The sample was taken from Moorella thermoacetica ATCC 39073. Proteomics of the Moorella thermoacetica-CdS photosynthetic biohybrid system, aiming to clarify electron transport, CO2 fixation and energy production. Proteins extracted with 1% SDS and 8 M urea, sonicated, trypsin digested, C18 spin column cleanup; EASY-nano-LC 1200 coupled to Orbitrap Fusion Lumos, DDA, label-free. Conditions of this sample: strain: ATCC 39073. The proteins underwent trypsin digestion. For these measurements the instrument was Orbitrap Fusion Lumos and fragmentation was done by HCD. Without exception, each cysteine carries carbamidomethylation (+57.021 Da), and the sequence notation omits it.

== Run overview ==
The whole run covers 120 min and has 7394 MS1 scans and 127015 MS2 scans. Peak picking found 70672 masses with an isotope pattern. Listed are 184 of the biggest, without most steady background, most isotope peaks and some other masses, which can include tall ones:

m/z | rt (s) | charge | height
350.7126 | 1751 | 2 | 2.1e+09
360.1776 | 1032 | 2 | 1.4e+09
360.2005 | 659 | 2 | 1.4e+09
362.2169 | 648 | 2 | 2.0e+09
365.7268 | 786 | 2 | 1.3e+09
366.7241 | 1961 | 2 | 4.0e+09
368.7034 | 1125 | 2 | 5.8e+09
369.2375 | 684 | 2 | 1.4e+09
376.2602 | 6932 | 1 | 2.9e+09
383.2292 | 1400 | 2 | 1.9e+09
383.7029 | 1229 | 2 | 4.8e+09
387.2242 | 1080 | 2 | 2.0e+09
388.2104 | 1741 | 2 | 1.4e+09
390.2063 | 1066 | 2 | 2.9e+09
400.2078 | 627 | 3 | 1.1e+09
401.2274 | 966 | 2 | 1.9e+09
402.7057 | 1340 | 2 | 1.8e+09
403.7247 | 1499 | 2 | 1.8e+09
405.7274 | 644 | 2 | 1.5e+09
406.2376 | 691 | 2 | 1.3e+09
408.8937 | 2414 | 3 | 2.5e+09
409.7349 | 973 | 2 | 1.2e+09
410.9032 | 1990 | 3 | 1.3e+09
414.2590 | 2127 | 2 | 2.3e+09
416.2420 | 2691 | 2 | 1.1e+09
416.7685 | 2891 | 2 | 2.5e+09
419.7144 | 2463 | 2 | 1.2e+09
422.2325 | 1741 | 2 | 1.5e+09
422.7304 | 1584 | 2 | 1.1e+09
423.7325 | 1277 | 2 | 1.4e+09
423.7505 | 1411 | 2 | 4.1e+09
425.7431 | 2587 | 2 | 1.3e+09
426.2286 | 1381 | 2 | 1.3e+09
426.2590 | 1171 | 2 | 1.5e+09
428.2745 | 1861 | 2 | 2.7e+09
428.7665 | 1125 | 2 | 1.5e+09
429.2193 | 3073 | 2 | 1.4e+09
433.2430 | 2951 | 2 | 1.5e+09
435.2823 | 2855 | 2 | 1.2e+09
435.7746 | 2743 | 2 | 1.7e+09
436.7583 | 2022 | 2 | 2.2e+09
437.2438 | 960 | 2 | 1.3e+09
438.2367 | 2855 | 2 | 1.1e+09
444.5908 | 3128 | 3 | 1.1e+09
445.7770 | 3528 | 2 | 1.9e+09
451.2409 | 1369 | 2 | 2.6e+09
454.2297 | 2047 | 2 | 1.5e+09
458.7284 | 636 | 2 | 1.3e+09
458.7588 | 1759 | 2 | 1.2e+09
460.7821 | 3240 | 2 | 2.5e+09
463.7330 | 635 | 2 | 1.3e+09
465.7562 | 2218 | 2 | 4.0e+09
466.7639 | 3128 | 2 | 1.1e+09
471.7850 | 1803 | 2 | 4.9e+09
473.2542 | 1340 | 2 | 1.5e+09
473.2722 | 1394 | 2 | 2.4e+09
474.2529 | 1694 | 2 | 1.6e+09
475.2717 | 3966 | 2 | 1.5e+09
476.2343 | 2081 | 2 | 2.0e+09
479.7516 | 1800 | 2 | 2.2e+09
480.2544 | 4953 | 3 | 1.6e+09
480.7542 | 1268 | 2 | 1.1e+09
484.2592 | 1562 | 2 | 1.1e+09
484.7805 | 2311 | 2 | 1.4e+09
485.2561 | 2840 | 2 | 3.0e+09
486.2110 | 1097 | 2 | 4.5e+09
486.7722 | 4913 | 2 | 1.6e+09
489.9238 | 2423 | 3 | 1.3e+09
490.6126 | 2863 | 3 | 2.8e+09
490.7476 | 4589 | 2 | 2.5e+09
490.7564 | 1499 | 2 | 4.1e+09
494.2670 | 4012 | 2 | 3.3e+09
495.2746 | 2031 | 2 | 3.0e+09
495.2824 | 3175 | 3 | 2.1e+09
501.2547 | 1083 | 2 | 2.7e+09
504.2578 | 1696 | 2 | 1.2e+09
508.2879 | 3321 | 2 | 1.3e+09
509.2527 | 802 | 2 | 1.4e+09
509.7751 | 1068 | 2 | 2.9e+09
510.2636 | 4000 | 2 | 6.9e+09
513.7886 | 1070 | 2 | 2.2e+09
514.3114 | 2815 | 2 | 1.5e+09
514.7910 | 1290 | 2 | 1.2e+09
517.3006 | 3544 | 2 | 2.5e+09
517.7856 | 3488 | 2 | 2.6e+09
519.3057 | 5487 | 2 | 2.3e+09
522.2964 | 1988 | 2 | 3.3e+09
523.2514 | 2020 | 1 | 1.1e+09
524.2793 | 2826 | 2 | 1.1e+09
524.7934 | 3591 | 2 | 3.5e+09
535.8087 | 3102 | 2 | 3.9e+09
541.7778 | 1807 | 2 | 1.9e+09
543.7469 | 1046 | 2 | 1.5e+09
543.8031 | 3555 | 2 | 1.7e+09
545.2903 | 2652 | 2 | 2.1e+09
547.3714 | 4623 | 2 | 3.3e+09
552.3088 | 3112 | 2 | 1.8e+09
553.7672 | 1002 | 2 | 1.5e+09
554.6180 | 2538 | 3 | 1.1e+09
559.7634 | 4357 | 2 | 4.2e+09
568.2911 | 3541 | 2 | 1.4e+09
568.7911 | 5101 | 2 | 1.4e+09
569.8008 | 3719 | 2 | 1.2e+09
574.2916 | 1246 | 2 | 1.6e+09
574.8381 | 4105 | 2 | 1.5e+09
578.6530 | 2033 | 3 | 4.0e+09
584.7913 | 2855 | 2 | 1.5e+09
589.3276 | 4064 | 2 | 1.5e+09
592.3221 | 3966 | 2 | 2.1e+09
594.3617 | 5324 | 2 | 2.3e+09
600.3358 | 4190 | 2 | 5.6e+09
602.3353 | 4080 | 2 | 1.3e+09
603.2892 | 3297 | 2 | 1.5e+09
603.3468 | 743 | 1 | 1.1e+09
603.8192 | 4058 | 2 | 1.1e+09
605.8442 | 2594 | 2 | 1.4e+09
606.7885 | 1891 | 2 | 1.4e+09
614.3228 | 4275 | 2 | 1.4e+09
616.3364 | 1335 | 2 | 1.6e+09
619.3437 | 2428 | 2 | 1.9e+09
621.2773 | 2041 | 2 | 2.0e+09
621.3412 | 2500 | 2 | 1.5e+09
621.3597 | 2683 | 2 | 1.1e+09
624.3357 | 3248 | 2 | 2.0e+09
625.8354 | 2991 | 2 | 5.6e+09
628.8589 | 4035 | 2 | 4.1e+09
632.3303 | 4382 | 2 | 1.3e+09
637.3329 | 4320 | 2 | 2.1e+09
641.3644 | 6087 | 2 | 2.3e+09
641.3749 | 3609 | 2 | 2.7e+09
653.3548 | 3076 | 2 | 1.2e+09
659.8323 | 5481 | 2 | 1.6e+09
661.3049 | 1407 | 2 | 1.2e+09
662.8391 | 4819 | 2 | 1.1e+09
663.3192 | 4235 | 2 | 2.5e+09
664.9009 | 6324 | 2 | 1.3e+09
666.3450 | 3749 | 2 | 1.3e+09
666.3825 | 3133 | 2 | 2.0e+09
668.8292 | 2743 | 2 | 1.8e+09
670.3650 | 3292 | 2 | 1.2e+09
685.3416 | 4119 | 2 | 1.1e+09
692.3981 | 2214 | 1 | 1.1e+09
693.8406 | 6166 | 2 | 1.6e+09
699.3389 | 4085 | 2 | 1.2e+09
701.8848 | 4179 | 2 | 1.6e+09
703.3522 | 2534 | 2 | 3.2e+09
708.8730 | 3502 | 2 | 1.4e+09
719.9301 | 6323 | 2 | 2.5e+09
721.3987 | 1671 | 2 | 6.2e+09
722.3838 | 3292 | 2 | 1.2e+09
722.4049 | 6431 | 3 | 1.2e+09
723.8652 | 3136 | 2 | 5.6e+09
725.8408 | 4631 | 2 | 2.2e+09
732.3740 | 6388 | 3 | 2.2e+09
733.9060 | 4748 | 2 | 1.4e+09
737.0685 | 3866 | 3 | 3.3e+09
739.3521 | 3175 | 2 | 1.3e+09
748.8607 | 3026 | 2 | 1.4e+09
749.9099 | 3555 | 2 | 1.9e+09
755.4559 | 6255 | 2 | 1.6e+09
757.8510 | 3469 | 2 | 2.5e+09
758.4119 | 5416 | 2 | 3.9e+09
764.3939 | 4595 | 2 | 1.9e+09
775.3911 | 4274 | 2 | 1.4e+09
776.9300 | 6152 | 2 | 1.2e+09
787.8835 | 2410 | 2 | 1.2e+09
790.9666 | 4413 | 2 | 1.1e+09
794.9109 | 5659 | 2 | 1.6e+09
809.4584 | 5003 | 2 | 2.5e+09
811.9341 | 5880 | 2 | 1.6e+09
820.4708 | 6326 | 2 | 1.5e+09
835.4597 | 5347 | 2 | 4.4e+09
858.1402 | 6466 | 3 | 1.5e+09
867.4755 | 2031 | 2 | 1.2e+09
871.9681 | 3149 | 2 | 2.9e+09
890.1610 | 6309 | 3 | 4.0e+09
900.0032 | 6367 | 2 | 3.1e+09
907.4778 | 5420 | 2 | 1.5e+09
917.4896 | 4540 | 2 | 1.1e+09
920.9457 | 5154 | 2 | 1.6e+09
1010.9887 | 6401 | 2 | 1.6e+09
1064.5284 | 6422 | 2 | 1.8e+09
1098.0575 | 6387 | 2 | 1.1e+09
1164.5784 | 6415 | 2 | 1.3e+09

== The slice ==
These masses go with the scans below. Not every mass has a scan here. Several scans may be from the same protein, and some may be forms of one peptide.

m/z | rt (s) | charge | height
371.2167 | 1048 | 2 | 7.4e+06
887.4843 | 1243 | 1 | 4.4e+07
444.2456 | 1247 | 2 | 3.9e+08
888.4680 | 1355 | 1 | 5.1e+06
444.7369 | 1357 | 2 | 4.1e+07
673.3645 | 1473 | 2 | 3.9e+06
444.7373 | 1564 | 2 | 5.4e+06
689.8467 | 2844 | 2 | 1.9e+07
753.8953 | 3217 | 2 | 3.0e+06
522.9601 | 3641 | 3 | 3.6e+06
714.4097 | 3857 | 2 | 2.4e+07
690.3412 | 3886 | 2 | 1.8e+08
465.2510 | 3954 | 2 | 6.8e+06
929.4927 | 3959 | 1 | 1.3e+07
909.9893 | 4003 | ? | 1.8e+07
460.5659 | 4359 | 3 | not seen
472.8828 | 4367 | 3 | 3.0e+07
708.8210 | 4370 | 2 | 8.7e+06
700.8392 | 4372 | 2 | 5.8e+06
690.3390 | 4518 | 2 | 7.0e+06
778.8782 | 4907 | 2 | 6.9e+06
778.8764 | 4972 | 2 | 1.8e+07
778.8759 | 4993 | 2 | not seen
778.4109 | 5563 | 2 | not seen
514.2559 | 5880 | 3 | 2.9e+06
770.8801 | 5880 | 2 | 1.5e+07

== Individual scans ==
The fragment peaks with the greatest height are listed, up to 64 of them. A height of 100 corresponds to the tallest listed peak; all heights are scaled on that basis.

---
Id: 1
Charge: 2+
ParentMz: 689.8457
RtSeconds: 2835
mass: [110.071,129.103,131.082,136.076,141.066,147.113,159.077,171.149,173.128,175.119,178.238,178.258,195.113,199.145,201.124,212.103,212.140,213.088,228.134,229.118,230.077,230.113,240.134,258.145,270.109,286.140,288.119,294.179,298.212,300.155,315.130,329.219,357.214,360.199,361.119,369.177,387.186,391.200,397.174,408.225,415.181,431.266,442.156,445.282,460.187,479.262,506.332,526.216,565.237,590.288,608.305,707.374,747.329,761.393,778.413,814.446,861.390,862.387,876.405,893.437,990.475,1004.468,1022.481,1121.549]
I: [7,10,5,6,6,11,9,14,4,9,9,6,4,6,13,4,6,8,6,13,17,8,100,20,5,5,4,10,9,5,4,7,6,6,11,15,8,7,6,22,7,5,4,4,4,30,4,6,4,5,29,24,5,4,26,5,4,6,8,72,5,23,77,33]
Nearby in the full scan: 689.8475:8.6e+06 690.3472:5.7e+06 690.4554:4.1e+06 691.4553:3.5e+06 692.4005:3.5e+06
Peaks accounted for:
y1-18: 129.103
a2: 131.082
b2-18: 141.066
y1: 147.113
b2: 159.077
internal-VV-28: 171.149
internal-TV-28: 173.128
internal-VV: 199.145
internal-TV: 201.124
internal-VE: 229.118
b3-18: 240.134
b3: 258.145
internal-DAV: 286.140
y2: 294.179
internal-AVE: 300.155
internal-EAN: 315.130
a4: 329.219
b4: 357.214
y3-17: 391.200
y3: 408.225
internal-VEDA: 415.181
y4: 479.262
y5: 608.305
y6: 707.374
y7: 778.413
y8-17: 876.405
y8: 893.437
y9-18: 1004.468
y9: 1022.481
y10: 1121.549
First choice: GTVVEDAVEANFK
Est. probability: 99%

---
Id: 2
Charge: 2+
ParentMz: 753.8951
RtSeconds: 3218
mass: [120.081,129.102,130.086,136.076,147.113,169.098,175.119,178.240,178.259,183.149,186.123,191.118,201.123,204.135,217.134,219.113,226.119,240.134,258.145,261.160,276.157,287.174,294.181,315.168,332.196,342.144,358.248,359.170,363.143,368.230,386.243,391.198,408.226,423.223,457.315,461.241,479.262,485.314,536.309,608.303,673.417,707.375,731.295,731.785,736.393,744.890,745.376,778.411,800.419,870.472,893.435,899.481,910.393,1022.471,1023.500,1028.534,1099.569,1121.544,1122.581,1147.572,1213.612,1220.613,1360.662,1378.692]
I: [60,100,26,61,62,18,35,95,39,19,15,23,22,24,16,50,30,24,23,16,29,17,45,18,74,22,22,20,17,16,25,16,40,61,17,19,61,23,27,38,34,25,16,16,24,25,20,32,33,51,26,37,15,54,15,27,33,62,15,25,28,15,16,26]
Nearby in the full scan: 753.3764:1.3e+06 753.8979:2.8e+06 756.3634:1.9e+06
Relative to scan 1, this peptide measures about 128.10 Da heavier. Recurring here: that scan's y3, y4, y5, y6, y7, y8, y9 and y10. Moved by the same mass: that scan's b2 to 287.174 (b3 here), b3 to 386.243 (b4 here), b4 to 485.314 (b5 here).
Peaks accounted for:
immonium F: 120.081
y1-18: 129.102
y1-17: 130.086
y1: 147.113
b2-17: 169.098
b2: 186.123
internal-TV: 201.123
internal-GTV-18: 240.134
internal-GTV: 258.145
b3: 287.174
y2: 294.181
a4: 358.248
b4-18: 368.230
b4: 386.243
y3-17: 391.198
y3: 408.226
a5: 457.315
y4: 479.262
b5: 485.314
y5: 608.303
y6: 707.375
precursor-18^2+: 744.890
precursor-17^2+: 745.376
y7: 778.411
b8: 800.419
y8: 893.435
b9: 899.481
y9: 1022.471
b10: 1028.534
b11: 1099.569
y10: 1121.544
b12: 1213.612
y11: 1220.613
b13: 1360.662
y13: 1378.692
First choice: KGTVVEDAVEANFK
Est. probability: 99%

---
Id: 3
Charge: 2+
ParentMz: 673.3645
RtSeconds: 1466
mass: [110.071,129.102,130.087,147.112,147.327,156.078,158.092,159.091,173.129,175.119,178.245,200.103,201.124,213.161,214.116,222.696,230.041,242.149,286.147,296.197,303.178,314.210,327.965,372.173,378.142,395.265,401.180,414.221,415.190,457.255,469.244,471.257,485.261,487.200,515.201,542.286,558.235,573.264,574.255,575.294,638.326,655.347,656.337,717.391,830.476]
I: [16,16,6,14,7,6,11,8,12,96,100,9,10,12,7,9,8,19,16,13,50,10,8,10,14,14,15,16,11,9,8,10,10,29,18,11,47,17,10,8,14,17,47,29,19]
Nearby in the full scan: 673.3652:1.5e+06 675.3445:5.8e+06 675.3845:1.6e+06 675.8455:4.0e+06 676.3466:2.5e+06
Peaks accounted for: nothing assigned
First choice: unassigned

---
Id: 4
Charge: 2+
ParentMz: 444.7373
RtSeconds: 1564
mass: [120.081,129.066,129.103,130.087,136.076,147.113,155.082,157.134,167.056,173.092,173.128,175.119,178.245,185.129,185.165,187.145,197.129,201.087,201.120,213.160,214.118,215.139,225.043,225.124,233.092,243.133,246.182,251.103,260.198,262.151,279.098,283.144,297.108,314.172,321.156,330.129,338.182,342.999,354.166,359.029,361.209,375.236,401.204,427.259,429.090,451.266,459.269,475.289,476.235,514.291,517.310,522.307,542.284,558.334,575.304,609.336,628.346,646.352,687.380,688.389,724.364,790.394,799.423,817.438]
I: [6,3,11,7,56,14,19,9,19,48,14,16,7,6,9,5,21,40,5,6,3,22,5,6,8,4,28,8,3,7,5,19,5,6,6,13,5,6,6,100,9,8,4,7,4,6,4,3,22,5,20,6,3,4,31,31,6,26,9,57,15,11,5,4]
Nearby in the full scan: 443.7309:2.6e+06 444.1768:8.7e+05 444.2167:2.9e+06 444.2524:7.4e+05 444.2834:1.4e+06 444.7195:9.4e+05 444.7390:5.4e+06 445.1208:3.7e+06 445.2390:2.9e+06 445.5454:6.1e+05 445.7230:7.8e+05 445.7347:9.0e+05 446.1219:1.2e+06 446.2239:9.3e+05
Peaks accounted for:
y1-18: 129.103
y1-17: 130.087
y1: 147.113
a2: 173.092
b2: 201.087
y2: 246.182
b3: 314.172
internal-VN[Deamidated]D: 330.129
y3: 361.209
y4: 476.235
y5: 575.304
y6: 688.389
y7-18: 799.423
y7: 817.438
First choice: AELVN[Deamidated]DVK
Est. probability: 99%

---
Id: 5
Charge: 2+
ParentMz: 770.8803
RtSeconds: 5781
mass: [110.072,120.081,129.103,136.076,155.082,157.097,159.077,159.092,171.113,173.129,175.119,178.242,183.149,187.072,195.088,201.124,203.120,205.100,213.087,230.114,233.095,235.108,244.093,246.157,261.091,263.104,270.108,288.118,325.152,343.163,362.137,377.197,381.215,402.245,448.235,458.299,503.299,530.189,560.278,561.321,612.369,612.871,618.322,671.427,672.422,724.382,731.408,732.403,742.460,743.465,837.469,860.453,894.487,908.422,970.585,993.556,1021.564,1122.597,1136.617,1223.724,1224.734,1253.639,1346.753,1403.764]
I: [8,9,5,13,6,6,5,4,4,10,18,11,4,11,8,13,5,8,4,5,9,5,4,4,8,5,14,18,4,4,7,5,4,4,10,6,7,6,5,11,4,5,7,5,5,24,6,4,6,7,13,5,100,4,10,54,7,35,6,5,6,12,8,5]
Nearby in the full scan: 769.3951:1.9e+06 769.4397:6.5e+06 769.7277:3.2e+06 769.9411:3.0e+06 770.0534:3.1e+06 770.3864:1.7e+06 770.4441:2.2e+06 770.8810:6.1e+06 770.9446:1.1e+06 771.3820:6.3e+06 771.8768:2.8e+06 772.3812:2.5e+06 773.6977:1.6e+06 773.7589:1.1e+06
Peaks accounted for:
internal-VG-28: 129.103
immonium Y: 136.076
internal-VG: 157.097
a2: 159.077
internal-GL: 171.113
y1: 175.119
b2: 187.072
internal-TM-28: 205.100
internal-TM: 233.095
y2: 246.157
internal-ME: 261.091
b3-18: 270.108
b3: 288.118
internal-ETM: 362.137
y3: 377.197
y4: 448.235
b5-18: 530.189
y5: 561.321
y11-18^2+: 618.322
y6: 724.382
y7: 837.469
y8: 894.487
y9: 993.556
y10: 1122.597
y11: 1253.639
First choice: GETMEVGLYLAMAR
Est. probability: 99%

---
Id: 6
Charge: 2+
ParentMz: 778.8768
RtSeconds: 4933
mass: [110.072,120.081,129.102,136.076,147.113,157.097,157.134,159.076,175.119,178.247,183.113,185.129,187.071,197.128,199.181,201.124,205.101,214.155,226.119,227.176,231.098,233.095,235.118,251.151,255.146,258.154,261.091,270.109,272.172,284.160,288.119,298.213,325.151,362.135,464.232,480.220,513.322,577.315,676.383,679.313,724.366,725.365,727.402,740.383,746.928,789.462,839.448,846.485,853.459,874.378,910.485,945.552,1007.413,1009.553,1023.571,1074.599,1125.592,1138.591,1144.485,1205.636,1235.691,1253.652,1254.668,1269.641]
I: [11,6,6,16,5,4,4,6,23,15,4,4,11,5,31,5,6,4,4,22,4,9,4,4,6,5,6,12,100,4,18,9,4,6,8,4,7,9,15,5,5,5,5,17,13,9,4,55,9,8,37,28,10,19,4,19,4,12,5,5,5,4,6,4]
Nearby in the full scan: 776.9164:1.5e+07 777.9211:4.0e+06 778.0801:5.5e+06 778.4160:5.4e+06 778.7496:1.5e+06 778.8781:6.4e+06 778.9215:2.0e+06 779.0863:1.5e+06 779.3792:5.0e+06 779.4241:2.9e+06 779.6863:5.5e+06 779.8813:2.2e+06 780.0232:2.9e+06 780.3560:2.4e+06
Against scan 5, the neutral mass is about 15.99 Da heavier. The peaks in common include that scan's b2, b3 and y1. Shifted by that mass: scan 5's y4 to 464.232, y5 to 577.315, y6 to 740.383, y7 to 853.459, y8 to 910.485.
Peaks accounted for:
immonium Y: 136.076
a2: 159.076
y1: 175.119
b2: 187.071
b3-18: 270.109
b3: 288.119
y4: 464.232
y5: 577.315
y6-64: 676.383
y6: 740.383
y7-64: 789.462
y8-64: 846.485
y7: 853.459
y8: 910.485
y9-64: 945.552
y9: 1009.553
y10-64: 1074.599
y10: 1138.591
y11-64: 1205.636
y11: 1269.641
First choice: GETMEVGLYLAM[Oxidation]AR
Est. probability: 99%

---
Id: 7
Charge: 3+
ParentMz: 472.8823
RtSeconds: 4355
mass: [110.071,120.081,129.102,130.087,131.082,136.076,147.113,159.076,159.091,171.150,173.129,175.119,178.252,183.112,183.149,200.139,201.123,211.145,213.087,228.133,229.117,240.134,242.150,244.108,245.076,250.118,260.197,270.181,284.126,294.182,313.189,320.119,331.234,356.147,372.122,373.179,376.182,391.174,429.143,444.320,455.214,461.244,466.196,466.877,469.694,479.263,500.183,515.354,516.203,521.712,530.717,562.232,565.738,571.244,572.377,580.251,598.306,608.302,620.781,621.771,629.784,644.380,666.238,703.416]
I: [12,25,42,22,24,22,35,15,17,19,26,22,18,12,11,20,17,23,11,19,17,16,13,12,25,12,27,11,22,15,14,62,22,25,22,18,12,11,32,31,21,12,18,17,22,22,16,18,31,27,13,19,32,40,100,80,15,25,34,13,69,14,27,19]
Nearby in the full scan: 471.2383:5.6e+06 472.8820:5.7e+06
Relative to scan 1, the neutral mass is about 37.95 Da heavier. Shared peaks include scan 1's b2, y1, y2, y4 and y5.
Peaks accounted for:
immonium F: 120.081
y1-18: 129.102
y1-17: 130.087
a2: 131.082
y1: 147.113
b2: 159.076
y4^2+: 240.134
y2: 294.182
y8^2+: 466.196
precursor-18^3+: 466.877
y4: 479.263
y9-18^2+: 521.712
y9^2+: 530.717
y10-18^2+: 571.244
y10^2+: 580.251
y5: 608.302
y11-18^2+: 620.781
y11^2+: 629.784
First choice: GTVVEDAVEANFK with a calcium ion in place of two protons (+37.947 Da) (unlocalised)
Est. probability: 90%

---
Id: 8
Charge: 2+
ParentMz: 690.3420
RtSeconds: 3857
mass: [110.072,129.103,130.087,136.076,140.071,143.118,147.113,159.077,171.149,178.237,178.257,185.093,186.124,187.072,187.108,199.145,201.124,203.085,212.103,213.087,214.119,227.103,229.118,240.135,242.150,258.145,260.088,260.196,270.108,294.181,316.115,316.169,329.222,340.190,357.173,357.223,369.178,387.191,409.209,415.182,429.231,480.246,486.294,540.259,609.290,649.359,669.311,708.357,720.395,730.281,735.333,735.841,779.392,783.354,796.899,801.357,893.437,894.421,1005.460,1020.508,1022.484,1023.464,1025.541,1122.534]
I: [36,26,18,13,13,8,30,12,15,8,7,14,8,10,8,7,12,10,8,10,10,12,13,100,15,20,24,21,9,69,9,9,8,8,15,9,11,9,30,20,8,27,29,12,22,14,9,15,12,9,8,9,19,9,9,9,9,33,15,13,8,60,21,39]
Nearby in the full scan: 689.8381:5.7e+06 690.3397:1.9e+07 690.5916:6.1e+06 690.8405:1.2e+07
Against scan 1, the neutral mass is about 0.99 Da heavier. Shared peaks include that scan's b2, b3, y1 and y2. Moved by the same mass: that scan's y3 to 409.209, y4 to 480.246, y5 to 609.290, y6 to 708.357, y7 to 779.392.
Peaks accounted for:
y1-18: 129.103
y1-17: 130.087
y1: 147.113
b2: 159.077
internal-VV-28: 171.149
internal-DA: 187.072
internal-VV: 199.145
internal-TV: 201.124
internal-VE: 229.118
b3-18: 240.135
b3: 258.145
y2: 294.181
internal-EDA: 316.115
y3: 409.209
internal-VEDA: 415.182
internal-TVVE: 429.231
y4: 480.246
y5: 609.290
y6: 708.357
y7: 779.392
y8: 894.421
y9-18: 1005.460
y9: 1023.464
y10: 1122.534
First choice: GTVVEDAVEAN[Deamidated]FK
Est. probability: 99%

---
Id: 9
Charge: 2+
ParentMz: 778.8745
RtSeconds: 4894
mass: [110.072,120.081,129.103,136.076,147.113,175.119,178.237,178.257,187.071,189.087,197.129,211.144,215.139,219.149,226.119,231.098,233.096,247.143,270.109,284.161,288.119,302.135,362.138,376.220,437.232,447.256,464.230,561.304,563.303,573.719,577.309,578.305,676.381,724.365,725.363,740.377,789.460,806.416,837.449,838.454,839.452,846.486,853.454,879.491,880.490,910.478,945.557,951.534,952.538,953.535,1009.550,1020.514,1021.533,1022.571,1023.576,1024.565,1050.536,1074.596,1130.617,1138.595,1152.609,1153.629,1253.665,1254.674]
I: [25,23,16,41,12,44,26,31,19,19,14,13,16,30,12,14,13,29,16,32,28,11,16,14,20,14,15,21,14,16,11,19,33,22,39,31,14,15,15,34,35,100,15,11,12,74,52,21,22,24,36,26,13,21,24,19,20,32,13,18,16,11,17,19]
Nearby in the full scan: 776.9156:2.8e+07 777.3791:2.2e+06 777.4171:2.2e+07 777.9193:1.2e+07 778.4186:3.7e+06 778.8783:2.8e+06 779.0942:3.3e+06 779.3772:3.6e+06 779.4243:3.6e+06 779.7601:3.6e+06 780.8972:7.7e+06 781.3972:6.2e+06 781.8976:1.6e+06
Same precursor as scan 6. Recurring here: that scan's y1, y4, y5, y6, y7, y8, y9 and y10.
Peaks accounted for:
immonium Y: 136.076
y1: 175.119
b2: 187.071
b3-18: 270.109
b3: 288.119
internal-ETM: 362.138
y4: 464.230
y5: 577.309
y6-64: 676.381
y6: 740.377
y7-64: 789.460
y8-64: 846.486
y7: 853.454
y8: 910.478
y9-64: 945.557
y9: 1009.550
y10-64: 1074.596
y10: 1138.595
First choice: GETMEVGLYLAM[Oxidation]AR
Est. probability: 99%

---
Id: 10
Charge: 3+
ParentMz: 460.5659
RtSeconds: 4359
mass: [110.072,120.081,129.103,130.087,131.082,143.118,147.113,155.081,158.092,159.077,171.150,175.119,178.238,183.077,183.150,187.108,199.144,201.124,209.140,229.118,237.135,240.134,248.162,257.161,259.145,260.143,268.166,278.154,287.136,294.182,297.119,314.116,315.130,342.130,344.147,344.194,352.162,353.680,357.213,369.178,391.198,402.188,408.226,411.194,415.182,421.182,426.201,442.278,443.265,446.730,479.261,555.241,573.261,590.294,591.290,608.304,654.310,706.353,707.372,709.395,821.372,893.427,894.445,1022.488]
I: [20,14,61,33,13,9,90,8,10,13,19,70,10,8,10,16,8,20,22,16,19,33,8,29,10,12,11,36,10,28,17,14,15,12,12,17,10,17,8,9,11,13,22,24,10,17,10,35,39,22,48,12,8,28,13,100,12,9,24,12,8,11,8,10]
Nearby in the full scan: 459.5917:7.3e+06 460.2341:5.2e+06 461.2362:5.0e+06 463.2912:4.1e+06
Peaks accounted for:
immonium F: 120.081
y1-18: 129.103
y1-17: 130.087
a2: 131.082
y1: 147.113
b2: 159.077
y4^2+: 240.134
y2: 294.182
internal-EAN-18: 297.119
internal-EAN: 315.130
internal-VED: 344.147
b4: 357.213
y3-17: 391.198
y3: 408.226
internal-VEDA: 415.182
y4: 479.261
y5-18: 590.294
y5: 608.304
b7-18: 654.310
y6: 707.372
y9: 1022.488
First choice: GTVVEDAVEANFK at M+1
Est. probability: 99%

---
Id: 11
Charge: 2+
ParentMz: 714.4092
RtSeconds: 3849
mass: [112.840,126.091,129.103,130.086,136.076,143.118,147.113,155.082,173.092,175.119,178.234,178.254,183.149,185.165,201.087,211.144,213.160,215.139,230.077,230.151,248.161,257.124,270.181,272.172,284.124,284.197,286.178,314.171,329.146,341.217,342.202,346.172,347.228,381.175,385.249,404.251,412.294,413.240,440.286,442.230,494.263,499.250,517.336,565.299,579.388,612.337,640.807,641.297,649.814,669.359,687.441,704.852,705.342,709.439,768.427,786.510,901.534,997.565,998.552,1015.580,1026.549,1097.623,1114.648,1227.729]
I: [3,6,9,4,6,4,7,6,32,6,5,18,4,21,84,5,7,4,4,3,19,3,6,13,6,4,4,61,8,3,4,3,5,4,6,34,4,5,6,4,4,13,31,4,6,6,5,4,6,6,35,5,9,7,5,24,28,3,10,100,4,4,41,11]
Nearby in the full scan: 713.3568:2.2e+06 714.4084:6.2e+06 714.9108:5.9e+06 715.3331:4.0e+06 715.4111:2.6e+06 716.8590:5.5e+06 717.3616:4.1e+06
Compared with scan 4, this peptide measures about 539.34 Da heavier. Shared peaks include scan 4's b2, b3 and y1. Moved by the same mass: that scan's y4 to 1015.580 (y9 here), y5 to 1114.648 (y10 here), y6 to 1227.729 (y11 here).
Peaks accounted for:
immonium K(ac)-17: 126.091
y1-18: 129.103
y1-17: 130.086
immonium K(ac): 143.118
y1: 147.113
a2: 173.092
internal-LV-28: 185.165
b2: 201.087
internal-LV: 213.160
internal-ND: 230.077
y2-18: 230.151
y2: 248.161
internal-VK[Acetyl]: 270.181
internal-K[Acetyl]L: 284.197
a3: 286.178
b3: 314.171
internal-VND: 329.146
internal-K[Acetyl]LG: 341.217
internal-ELV: 342.202
y3: 347.228
y7-17^2+: 385.249
y4: 404.251
b4: 413.240
internal-VK[Acetyl]LG: 440.286
internal-LVND: 442.230
internal-NDVK[Acetyl]: 499.250
y5: 517.336
y6: 687.441
y7: 786.510
y8: 901.534
y9-18: 997.565
y9-17: 998.552
y9: 1015.580
y10-17: 1097.623
y10: 1114.648
y11: 1227.729
First choice: AELVNDVK[Acetyl]LGVTK
Est. probability: 90%

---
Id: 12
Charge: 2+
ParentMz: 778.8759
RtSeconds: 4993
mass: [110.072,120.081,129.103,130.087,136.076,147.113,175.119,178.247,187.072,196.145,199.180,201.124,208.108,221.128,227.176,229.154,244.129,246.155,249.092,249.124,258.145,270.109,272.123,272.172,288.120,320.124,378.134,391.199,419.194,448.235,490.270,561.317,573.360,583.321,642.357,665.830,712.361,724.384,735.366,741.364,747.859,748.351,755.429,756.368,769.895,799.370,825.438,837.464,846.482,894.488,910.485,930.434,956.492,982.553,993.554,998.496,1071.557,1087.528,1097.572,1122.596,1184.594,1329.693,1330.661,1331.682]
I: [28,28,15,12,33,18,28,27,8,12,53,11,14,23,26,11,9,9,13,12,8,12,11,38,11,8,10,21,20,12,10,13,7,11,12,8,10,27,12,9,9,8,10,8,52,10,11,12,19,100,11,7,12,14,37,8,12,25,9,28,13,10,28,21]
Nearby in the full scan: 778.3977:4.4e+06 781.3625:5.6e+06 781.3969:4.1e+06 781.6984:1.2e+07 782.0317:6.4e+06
The same precursor as scan 6. A modification may sit on another residue here, which would move the fragments between the two sites. Recurring here: scan 6's b2, b3 and y1.
Peaks accounted for:
immonium Y: 136.076
y1: 175.119
b2: 187.072
y2: 246.155
b3-18: 270.109
b3: 288.120
internal-ETM[Oxidation]: 378.134
y4: 448.235
y5: 561.317
y6: 724.384
y13-18^2+: 741.364
y7: 837.464
y8: 894.488
y9: 993.554
y10: 1122.596
First choice: GETM[Oxidation]EVGLYLAMAR
Est. probability: 99%

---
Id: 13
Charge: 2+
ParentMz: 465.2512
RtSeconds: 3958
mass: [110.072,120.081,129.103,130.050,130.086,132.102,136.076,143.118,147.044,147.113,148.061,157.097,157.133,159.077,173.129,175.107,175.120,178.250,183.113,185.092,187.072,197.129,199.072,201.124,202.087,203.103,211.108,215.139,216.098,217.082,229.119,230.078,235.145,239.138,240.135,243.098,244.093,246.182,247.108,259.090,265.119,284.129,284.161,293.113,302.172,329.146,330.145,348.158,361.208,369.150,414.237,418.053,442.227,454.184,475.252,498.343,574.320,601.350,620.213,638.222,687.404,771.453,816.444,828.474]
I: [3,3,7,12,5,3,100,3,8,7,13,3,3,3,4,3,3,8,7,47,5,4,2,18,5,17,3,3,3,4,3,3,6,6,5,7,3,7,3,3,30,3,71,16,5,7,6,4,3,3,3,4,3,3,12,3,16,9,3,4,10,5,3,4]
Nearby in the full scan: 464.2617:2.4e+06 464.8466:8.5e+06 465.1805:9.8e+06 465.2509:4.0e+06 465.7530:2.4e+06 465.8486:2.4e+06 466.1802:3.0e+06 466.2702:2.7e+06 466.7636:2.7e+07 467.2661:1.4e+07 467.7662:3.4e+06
Relative to scan 4, this peptide measures about 41.03 Da heavier. Shared peaks include scan 4's y1, y2 and y3.
Peaks accounted for:
y1-18: 129.103
y1-17: 130.086
y1: 147.113
b2: 243.098
y2: 246.182
y3: 361.208
y4: 475.252
y5: 574.320
y6: 687.404
y7: 816.444
First choice: [Acetyl]-AELVNDVK
Est. probability: 90%

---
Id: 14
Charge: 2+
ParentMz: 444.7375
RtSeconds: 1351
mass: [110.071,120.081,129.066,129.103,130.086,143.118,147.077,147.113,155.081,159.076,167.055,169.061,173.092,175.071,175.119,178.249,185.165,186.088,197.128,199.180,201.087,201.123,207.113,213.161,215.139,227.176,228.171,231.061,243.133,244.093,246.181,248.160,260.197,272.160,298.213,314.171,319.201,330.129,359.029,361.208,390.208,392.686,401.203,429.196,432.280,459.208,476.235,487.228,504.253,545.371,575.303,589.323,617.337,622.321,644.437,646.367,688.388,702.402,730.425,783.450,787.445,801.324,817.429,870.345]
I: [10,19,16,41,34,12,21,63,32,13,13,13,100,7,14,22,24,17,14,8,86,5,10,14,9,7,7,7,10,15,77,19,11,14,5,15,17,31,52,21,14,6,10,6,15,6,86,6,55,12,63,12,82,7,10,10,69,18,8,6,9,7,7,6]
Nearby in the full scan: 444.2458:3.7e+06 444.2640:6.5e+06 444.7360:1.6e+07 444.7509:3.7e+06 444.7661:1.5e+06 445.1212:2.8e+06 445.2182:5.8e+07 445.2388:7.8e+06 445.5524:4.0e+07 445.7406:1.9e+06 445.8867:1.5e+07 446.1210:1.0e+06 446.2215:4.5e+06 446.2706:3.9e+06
The same precursor as scan 4, but 4 min earlier. The peaks in common include scan 4's b3, y1, y2, y3, y4, y5, y6 and y7.
Peaks accounted for:
y1-18: 129.103
y1-17: 130.086
y1: 147.113
a2: 173.092
internal-LV-28: 185.165
b2: 201.087
internal-LV: 213.161
internal-EL-28: 215.139
y2-18: 228.171
internal-N[Deamidated]D: 231.061
internal-EL: 243.133
y2: 246.181
b3: 314.171
internal-VN[Deamidated]D: 330.129
y3: 361.208
internal-VN[Deamidated]DV: 429.196
y4-17: 459.208
y4: 476.235
y5: 575.303
y6: 688.388
y7: 817.429
First choice: AELVN[Deamidated]DVK
Est. probability: 99%

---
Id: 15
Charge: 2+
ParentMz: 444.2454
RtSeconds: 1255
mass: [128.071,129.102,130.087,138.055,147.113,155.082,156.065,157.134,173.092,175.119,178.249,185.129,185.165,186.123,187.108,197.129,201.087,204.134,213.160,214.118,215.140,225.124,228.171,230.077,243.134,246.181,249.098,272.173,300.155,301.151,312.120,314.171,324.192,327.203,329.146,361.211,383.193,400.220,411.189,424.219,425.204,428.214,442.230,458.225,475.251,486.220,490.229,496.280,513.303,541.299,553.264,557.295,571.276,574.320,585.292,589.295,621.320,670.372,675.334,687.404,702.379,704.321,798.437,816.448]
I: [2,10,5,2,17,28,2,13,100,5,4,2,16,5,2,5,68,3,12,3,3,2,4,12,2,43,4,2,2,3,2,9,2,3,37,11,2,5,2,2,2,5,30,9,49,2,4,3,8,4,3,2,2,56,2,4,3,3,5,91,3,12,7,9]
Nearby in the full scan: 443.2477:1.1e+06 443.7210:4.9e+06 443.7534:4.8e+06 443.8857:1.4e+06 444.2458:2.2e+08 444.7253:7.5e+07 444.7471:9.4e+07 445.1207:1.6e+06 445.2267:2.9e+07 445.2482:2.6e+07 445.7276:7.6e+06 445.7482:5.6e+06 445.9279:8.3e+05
Relative to scan 4, this peptide measures about 0.98 Da lighter. Recurring here: scan 4's b2, b3, y1, y2 and y3. Moved by the same mass: that scan's y4 to 475.251, y5 to 574.320, y6 to 687.404, y7 to 816.448.
Peaks accounted for:
y1-18: 129.102
y1-17: 130.087
y1: 147.113
a2: 173.092
internal-LV-28: 185.165
internal-VN-28: 186.123
b2: 201.087
internal-LV: 213.160
internal-VN: 214.118
internal-EL-28: 215.140
internal-EL-18: 225.124
y2-18: 228.171
internal-ND: 230.077
internal-EL: 243.134
y2: 246.181
b3: 314.171
internal-LVN: 327.203
internal-VND: 329.146
y3: 361.211
internal-VNDV: 428.214
internal-LVND: 442.230
y4-17: 458.225
y4: 475.251
y5-17: 557.295
y5: 574.320
y6-17: 670.372
y6: 687.404
y7-18: 798.437
y7: 816.448
First choice: AELVNDVK
Est. probability: 99%

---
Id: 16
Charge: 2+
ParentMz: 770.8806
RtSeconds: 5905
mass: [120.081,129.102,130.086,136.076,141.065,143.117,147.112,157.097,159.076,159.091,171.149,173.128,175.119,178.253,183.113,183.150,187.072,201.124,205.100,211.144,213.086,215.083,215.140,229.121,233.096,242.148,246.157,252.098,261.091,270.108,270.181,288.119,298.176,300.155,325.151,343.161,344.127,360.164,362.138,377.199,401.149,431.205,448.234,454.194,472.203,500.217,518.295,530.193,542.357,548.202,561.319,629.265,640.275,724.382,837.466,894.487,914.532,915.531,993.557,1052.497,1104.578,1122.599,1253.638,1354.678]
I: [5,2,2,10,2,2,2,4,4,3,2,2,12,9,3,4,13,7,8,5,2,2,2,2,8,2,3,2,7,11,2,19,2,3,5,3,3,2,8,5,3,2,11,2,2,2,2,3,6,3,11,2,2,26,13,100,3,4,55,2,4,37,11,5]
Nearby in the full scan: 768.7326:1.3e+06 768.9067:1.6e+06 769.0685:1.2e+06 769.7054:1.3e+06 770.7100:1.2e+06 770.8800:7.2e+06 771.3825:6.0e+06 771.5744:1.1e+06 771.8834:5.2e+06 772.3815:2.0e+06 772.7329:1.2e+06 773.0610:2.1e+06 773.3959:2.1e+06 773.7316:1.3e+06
The same precursor as scan 5, but 2 min later. The peaks in common include scan 5's y4, y5, y6, y7, y8, y9, y10 and y11.
Peaks accounted for:
internal-VG-28: 129.102
immonium Y: 136.076
internal-VG: 157.097
a2: 159.076
y1: 175.119
b2: 187.072
internal-TM-28: 205.100
internal-TM-18: 215.083
internal-TM: 233.096
y2: 246.157
internal-ME: 261.091
b3-18: 270.108
internal-VGL: 270.181
b3: 288.119
internal-ETM-18: 344.127
internal-ETM: 362.138
y3: 377.199
b4-18: 401.149
y4-17: 431.205
y4: 448.234
b5-18: 530.193
b5: 548.202
y5: 561.319
b6-18: 629.265
y6: 724.382
y7: 837.466
y8: 894.487
y9: 993.557
y10-18: 1104.578
y10: 1122.599
y11: 1253.638
y12: 1354.678
First choice: GETMEVGLYLAMAR
Est. probability: 99%

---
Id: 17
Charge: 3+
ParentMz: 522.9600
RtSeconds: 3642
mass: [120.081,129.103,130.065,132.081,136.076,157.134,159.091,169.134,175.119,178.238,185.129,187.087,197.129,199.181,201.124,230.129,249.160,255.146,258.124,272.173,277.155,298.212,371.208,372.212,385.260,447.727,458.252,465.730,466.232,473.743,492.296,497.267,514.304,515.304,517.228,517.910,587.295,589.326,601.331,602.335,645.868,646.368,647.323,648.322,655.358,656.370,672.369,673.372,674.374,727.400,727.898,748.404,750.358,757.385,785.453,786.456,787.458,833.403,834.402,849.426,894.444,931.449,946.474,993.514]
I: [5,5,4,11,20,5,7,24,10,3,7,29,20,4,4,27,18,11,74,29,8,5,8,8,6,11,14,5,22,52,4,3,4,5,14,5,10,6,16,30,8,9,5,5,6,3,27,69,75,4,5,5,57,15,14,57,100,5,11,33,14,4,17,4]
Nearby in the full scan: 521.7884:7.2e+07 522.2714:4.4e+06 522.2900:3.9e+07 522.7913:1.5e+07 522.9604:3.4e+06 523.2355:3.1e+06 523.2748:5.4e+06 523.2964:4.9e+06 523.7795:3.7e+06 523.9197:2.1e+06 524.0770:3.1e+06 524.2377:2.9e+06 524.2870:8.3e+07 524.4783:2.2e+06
Peaks accounted for:
immonium Y: 136.076
y1: 175.119
a2: 249.160
y2-17: 255.146
y2: 272.173
b2: 277.155
y8^2+: 447.727
y9^2+: 497.267
y11^2+: 589.326
y12^2+: 645.868
y12^2+ 13C: 646.368
y13^2+: 727.400
y13^2+ 13C: 727.898
y7: 757.385
y8: 894.444
y9: 993.514
First choice: IYLALVHGEVAEPR
Est. probability: 90%
Probably co-isolated: AWIASEIPR, 2+, precursor 521.79. Ions: b2 258.124, b3 371.208, y3 385.260, y4 514.304, y5 601.331, y6 672.369, y7 785.453

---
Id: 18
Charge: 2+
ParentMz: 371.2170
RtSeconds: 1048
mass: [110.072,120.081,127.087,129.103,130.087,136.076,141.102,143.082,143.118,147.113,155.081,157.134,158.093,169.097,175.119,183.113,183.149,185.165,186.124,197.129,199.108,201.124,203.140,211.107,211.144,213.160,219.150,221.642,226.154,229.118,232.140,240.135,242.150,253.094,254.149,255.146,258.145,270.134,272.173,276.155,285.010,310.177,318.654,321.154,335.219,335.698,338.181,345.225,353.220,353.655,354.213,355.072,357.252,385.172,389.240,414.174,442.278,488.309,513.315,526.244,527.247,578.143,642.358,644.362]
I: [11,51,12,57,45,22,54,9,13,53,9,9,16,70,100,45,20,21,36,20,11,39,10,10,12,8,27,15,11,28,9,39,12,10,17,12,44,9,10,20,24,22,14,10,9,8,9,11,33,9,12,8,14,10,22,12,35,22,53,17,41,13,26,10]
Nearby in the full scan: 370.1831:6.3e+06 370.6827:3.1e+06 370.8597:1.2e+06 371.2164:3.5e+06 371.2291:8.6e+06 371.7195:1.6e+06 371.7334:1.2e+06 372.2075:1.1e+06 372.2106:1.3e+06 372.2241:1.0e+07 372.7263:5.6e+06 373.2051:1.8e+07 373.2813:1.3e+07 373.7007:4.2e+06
Peaks accounted for:
y1-17: 158.093
y1: 175.119
a2: 201.124
b2-18: 211.107
y4^2+: 221.642
b2: 229.118
y2: 232.140
y3: 345.225
y4: 442.278
y5: 513.315
y6: 642.358
First choice: VEAPIGR
Est. probability: 95%

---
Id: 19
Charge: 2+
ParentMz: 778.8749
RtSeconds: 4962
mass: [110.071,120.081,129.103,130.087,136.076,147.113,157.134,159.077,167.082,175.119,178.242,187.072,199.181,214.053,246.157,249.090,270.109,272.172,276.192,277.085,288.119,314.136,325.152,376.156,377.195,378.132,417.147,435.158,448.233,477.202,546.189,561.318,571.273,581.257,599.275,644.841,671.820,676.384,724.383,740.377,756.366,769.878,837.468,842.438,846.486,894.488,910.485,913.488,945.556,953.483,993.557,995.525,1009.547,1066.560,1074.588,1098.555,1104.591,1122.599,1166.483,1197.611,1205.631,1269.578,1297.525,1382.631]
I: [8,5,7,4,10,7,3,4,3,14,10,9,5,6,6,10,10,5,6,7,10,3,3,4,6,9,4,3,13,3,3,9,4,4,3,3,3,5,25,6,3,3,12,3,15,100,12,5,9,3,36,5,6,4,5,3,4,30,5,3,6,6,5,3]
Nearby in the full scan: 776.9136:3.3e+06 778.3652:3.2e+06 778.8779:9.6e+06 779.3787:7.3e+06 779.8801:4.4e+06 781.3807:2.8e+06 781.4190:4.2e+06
Same precursor as scan 9. A modification may sit on another residue here, which would move the fragments between the two sites. The peaks in common include scan 9's b2, b3 and y1.
Peaks accounted for:
immonium Y: 136.076
a2: 159.077
y1: 175.119
b2: 187.072
y2: 246.157
internal-TM[Oxidation]: 249.090
b3-18: 270.109
internal-M[Oxidation]E: 277.085
b3: 288.119
internal-M[Oxidation]EV: 376.156
y3: 377.195
internal-ETM[Oxidation]: 378.132
b4-18: 417.147
b4: 435.158
y4: 448.233
internal-TM[Oxidation]EV: 477.202
b5-18: 546.189
y5: 561.318
y6: 724.383
precursor-18^2+: 769.878
y7: 837.468
y8: 894.488
y9: 993.557
y10-18: 1104.591
y10: 1122.599
y11-64: 1205.631
b13: 1382.631
First choice: GETM[Oxidation]EVGLYLAMAR
Est. probability: 99%

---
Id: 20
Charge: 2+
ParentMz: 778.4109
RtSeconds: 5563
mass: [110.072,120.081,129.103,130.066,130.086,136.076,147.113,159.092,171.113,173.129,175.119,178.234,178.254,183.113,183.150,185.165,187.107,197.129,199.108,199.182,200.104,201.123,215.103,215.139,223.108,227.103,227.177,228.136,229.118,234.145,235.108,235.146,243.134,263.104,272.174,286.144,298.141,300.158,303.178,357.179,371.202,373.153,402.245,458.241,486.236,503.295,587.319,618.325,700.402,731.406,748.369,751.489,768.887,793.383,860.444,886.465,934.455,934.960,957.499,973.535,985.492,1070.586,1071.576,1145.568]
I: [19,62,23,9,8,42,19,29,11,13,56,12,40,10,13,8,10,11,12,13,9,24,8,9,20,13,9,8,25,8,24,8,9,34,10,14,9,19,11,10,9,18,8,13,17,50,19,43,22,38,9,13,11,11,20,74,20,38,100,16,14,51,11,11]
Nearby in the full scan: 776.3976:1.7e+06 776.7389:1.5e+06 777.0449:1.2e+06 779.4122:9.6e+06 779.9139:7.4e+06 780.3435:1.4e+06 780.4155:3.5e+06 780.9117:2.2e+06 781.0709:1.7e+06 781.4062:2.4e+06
Peaks accounted for:
immonium W: 159.092
y1: 175.119
a2: 201.123
b2: 229.118
b3: 300.158
internal-DAW: 373.153
a4: 458.241
b4: 486.236
y5: 587.319
y6: 700.402
y8: 886.465
y9: 957.499
y10: 1070.586
First choice: IDAWLAGELPEVSR
Est. probability: 50%
Close rivals: LDAWLAGELPEVSR (50%)

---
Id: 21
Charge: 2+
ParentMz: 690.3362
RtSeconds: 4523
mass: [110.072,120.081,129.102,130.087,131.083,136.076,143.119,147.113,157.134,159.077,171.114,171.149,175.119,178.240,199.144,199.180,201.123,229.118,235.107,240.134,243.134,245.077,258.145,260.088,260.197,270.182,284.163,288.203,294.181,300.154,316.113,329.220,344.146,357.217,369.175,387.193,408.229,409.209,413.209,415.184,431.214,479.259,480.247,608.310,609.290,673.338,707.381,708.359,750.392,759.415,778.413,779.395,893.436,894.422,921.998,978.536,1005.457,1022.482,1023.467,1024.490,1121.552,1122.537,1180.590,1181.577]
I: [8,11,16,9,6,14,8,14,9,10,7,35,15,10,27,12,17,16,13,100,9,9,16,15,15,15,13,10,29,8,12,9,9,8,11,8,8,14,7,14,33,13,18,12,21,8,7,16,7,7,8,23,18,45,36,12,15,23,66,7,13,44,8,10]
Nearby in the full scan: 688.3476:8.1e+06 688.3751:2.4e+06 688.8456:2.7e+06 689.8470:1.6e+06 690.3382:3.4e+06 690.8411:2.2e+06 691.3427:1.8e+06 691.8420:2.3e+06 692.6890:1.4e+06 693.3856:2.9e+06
Same precursor as scan 8, but 11 min later. The peaks in common include scan 8's y3, y4, y5, y6, y7, y8, y9 and y10.
Peaks accounted for:
immonium F: 120.081
y1-18: 129.102
y1-17: 130.087
a2: 131.083
internal-AV-28: 143.119
y1: 147.113
b2: 159.077
internal-AV: 171.114
internal-VV-28: 171.149
internal-VV: 199.144
internal-TV: 201.123
internal-VE: 229.118
b3-18: 240.134
internal-ED: 245.077
b3: 258.145
y2: 294.181
internal-AVE: 300.154
internal-EDA: 316.113
a4: 329.220
internal-VED: 344.146
b4: 357.217
y3: 409.209
internal-VEDA: 415.184
y4: 480.247
y5: 609.290
y6: 708.359
y7: 779.395
y8: 894.422
y9-18: 1005.457
y9: 1023.467
y10: 1122.537
First choice: GTVVEDAVEAN[Deamidated]FK
Est. probability: 98%

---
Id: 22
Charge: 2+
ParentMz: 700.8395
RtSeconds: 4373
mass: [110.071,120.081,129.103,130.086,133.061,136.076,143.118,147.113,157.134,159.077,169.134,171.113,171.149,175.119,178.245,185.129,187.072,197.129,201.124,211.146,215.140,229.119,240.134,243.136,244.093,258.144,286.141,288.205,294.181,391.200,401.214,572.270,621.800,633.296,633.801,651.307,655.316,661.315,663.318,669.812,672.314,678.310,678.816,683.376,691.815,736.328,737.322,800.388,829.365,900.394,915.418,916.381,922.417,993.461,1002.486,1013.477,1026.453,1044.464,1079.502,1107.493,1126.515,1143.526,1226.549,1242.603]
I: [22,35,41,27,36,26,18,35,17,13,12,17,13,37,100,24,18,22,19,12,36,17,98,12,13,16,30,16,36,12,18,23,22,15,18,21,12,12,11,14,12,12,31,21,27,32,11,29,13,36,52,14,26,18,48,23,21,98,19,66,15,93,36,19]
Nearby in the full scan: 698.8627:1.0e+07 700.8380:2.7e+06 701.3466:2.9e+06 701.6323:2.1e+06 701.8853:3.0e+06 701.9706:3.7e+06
Against scan 1, this peptide measures about 21.99 Da heavier. Recurring here: that scan's b2, b3, y1 and y2. Moved by the same mass: that scan's y7 to 800.388, y8 to 915.418, y9 to 1044.464, y10 to 1143.526.
Peaks accounted for:
immonium F: 120.081
y1-18: 129.103
y1-17: 130.086
internal-AV-28: 143.118
y1: 147.113
b2: 159.077
internal-AV: 171.113
internal-DA: 187.072
internal-TV: 201.124
internal-VE: 229.119
b3-18: 240.134
b3: 258.144
internal-DAV: 286.141
y2: 294.181
y3-17: 391.200
y10^2+: 572.270
y11^2+: 621.800
y12-18^2+: 663.318
b7: 672.314
y7: 800.388
y8: 915.418
b9: 922.417
b10: 993.461
y9-18: 1026.453
y9: 1044.464
a11: 1079.502
b11: 1107.493
y10-17: 1126.515
y10: 1143.526
y11: 1242.603
First choice: GTVVEDAVEANFK, carrying a sodium ion in place of a proton (+21.982 Da) at an undetermined site
Est. probability: 90%

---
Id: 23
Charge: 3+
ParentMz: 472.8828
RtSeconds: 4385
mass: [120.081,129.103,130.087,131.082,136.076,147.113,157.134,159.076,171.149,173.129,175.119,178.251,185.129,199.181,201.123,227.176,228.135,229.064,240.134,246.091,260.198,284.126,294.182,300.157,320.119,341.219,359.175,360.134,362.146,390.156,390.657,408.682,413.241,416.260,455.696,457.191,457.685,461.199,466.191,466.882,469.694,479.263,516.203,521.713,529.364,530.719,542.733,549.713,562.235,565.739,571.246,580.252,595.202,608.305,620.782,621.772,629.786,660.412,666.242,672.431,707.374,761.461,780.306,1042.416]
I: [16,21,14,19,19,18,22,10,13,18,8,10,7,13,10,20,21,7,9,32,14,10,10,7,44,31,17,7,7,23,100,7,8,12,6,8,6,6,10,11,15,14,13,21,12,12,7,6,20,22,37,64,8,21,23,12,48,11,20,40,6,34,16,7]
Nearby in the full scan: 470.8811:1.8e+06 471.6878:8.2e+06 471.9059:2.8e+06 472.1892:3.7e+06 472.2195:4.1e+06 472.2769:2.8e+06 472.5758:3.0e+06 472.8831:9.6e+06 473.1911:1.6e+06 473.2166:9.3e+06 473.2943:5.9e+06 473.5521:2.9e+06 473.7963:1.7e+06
Same precursor as scan 7 and at about the same time. Shared peaks include that scan's y1, y2, y4, y4^2+, y5, y9^2+, y10^2+ and y11^2+.
Peaks accounted for:
immonium F: 120.081
y1-18: 129.103
y1-17: 130.087
a2: 131.082
y1: 147.113
b2: 159.076
y4^2+: 240.134
y2: 294.182
internal-AVE: 300.157
y8-18^2+: 457.191
y8-17^2+: 457.685
precursor-18^3+: 466.882
y4: 479.263
y9-18^2+: 521.713
y9^2+: 530.719
y10-18^2+: 571.246
y10^2+: 580.252
y5: 608.305
y11-18^2+: 620.782
y11^2+: 629.786
y6: 707.374
y9-18: 1042.416
First choice: GTVVEDAVEANFK, carrying a calcium ion in place of two protons (+37.947 Da) at an undetermined site
Est. probability: 90%

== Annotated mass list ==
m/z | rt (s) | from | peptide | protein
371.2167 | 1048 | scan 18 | VEAPIGR | Pseudouridine synthase (Q2RK53)
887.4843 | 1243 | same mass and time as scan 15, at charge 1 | AELVNDVK | Rubrerythrin (Q2RHB0)
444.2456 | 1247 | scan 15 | AELVNDVK | Rubrerythrin (Q2RHB0)
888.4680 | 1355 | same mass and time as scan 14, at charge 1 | AELVN[Deamidated]DVK | Rubrerythrin (Q2RHB0)
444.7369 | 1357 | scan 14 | AELVN[Deamidated]DVK | Rubrerythrin (Q2RHB0)
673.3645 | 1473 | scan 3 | unknown | -
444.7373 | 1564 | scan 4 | AELVN[Deamidated]DVK | Rubrerythrin (Q2RHB0)
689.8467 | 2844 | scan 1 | GTVVEDAVEANFK | Rubrerythrin (Q2RHB0)
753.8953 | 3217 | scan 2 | KGTVVEDAVEANFK | Rubrerythrin (Q2RHB0)
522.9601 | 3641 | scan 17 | IYLALVHGEVAEPR | Pseudouridine synthase (Q2RK53)
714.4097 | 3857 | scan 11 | AELVNDVK[Acetyl]LGVTK | Rubrerythrin (Q2RHB0)
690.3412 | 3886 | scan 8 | GTVVEDAVEAN[Deamidated]FK | Rubrerythrin (Q2RHB0)
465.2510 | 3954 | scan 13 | [Acetyl]-AELVNDVK | Rubrerythrin (Q2RHB0)
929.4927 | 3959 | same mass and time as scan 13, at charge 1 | [Acetyl]-AELVNDVK | Rubrerythrin (Q2RHB0)
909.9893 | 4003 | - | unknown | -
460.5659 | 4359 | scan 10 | GTVVEDAVEANFK at M+1 | Rubrerythrin (Q2RHB0)
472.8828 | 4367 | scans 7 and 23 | GTVVEDAVEANFK and a calcium ion in place of two protons (+37.947 Da), position not fixed by the fragments | Rubrerythrin (Q2RHB0)
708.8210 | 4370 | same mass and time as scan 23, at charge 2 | GTVVEDAVEANFK + a calcium ion in place of two protons (+37.947 Da) (site open) | Rubrerythrin (Q2RHB0)
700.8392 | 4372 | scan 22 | GTVVEDAVEANFK with a sodium ion in place of a proton (+21.982 Da); the site is not settled | Rubrerythrin (Q2RHB0)
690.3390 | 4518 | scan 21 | GTVVEDAVEAN[Deamidated]FK | Rubrerythrin (Q2RHB0)
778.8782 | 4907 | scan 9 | GETMEVGLYLAM[Oxidation]AR | Rubrerythrin (Q2RHB0)
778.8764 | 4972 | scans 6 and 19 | GETM[Oxidation]EVGLYLAMAR | Rubrerythrin (Q2RHB0)
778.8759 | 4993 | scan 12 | GETM[Oxidation]EVGLYLAMAR | Rubrerythrin (Q2RHB0)
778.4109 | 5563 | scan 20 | IDAWLAGELPEVSR (I or L uncertain) | Pseudouridine synthase (Q2RK53)
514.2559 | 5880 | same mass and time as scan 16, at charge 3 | GETMEVGLYLAMAR | Rubrerythrin (Q2RHB0)
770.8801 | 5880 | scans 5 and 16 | GETMEVGLYLAMAR | Rubrerythrin (Q2RHB0)

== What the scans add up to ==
- Scans 1, 2, 4, 5, 6, 7, 8, 9, 10, 11, 12, 13, 14, 15, 16, 19, 21, 22 and 23: 5 peptides of Rubrerythrin (Moth_1879, Q2RHB0). These scans cover residues 2-41 of its 140 residues.
- Scans 17, 18 and 20: 3 peptides of Pseudouridine synthase (Moth_0869, Q2RK53). These scans cover residues 14-27, 167-180 and 183-189 of its 306 residues.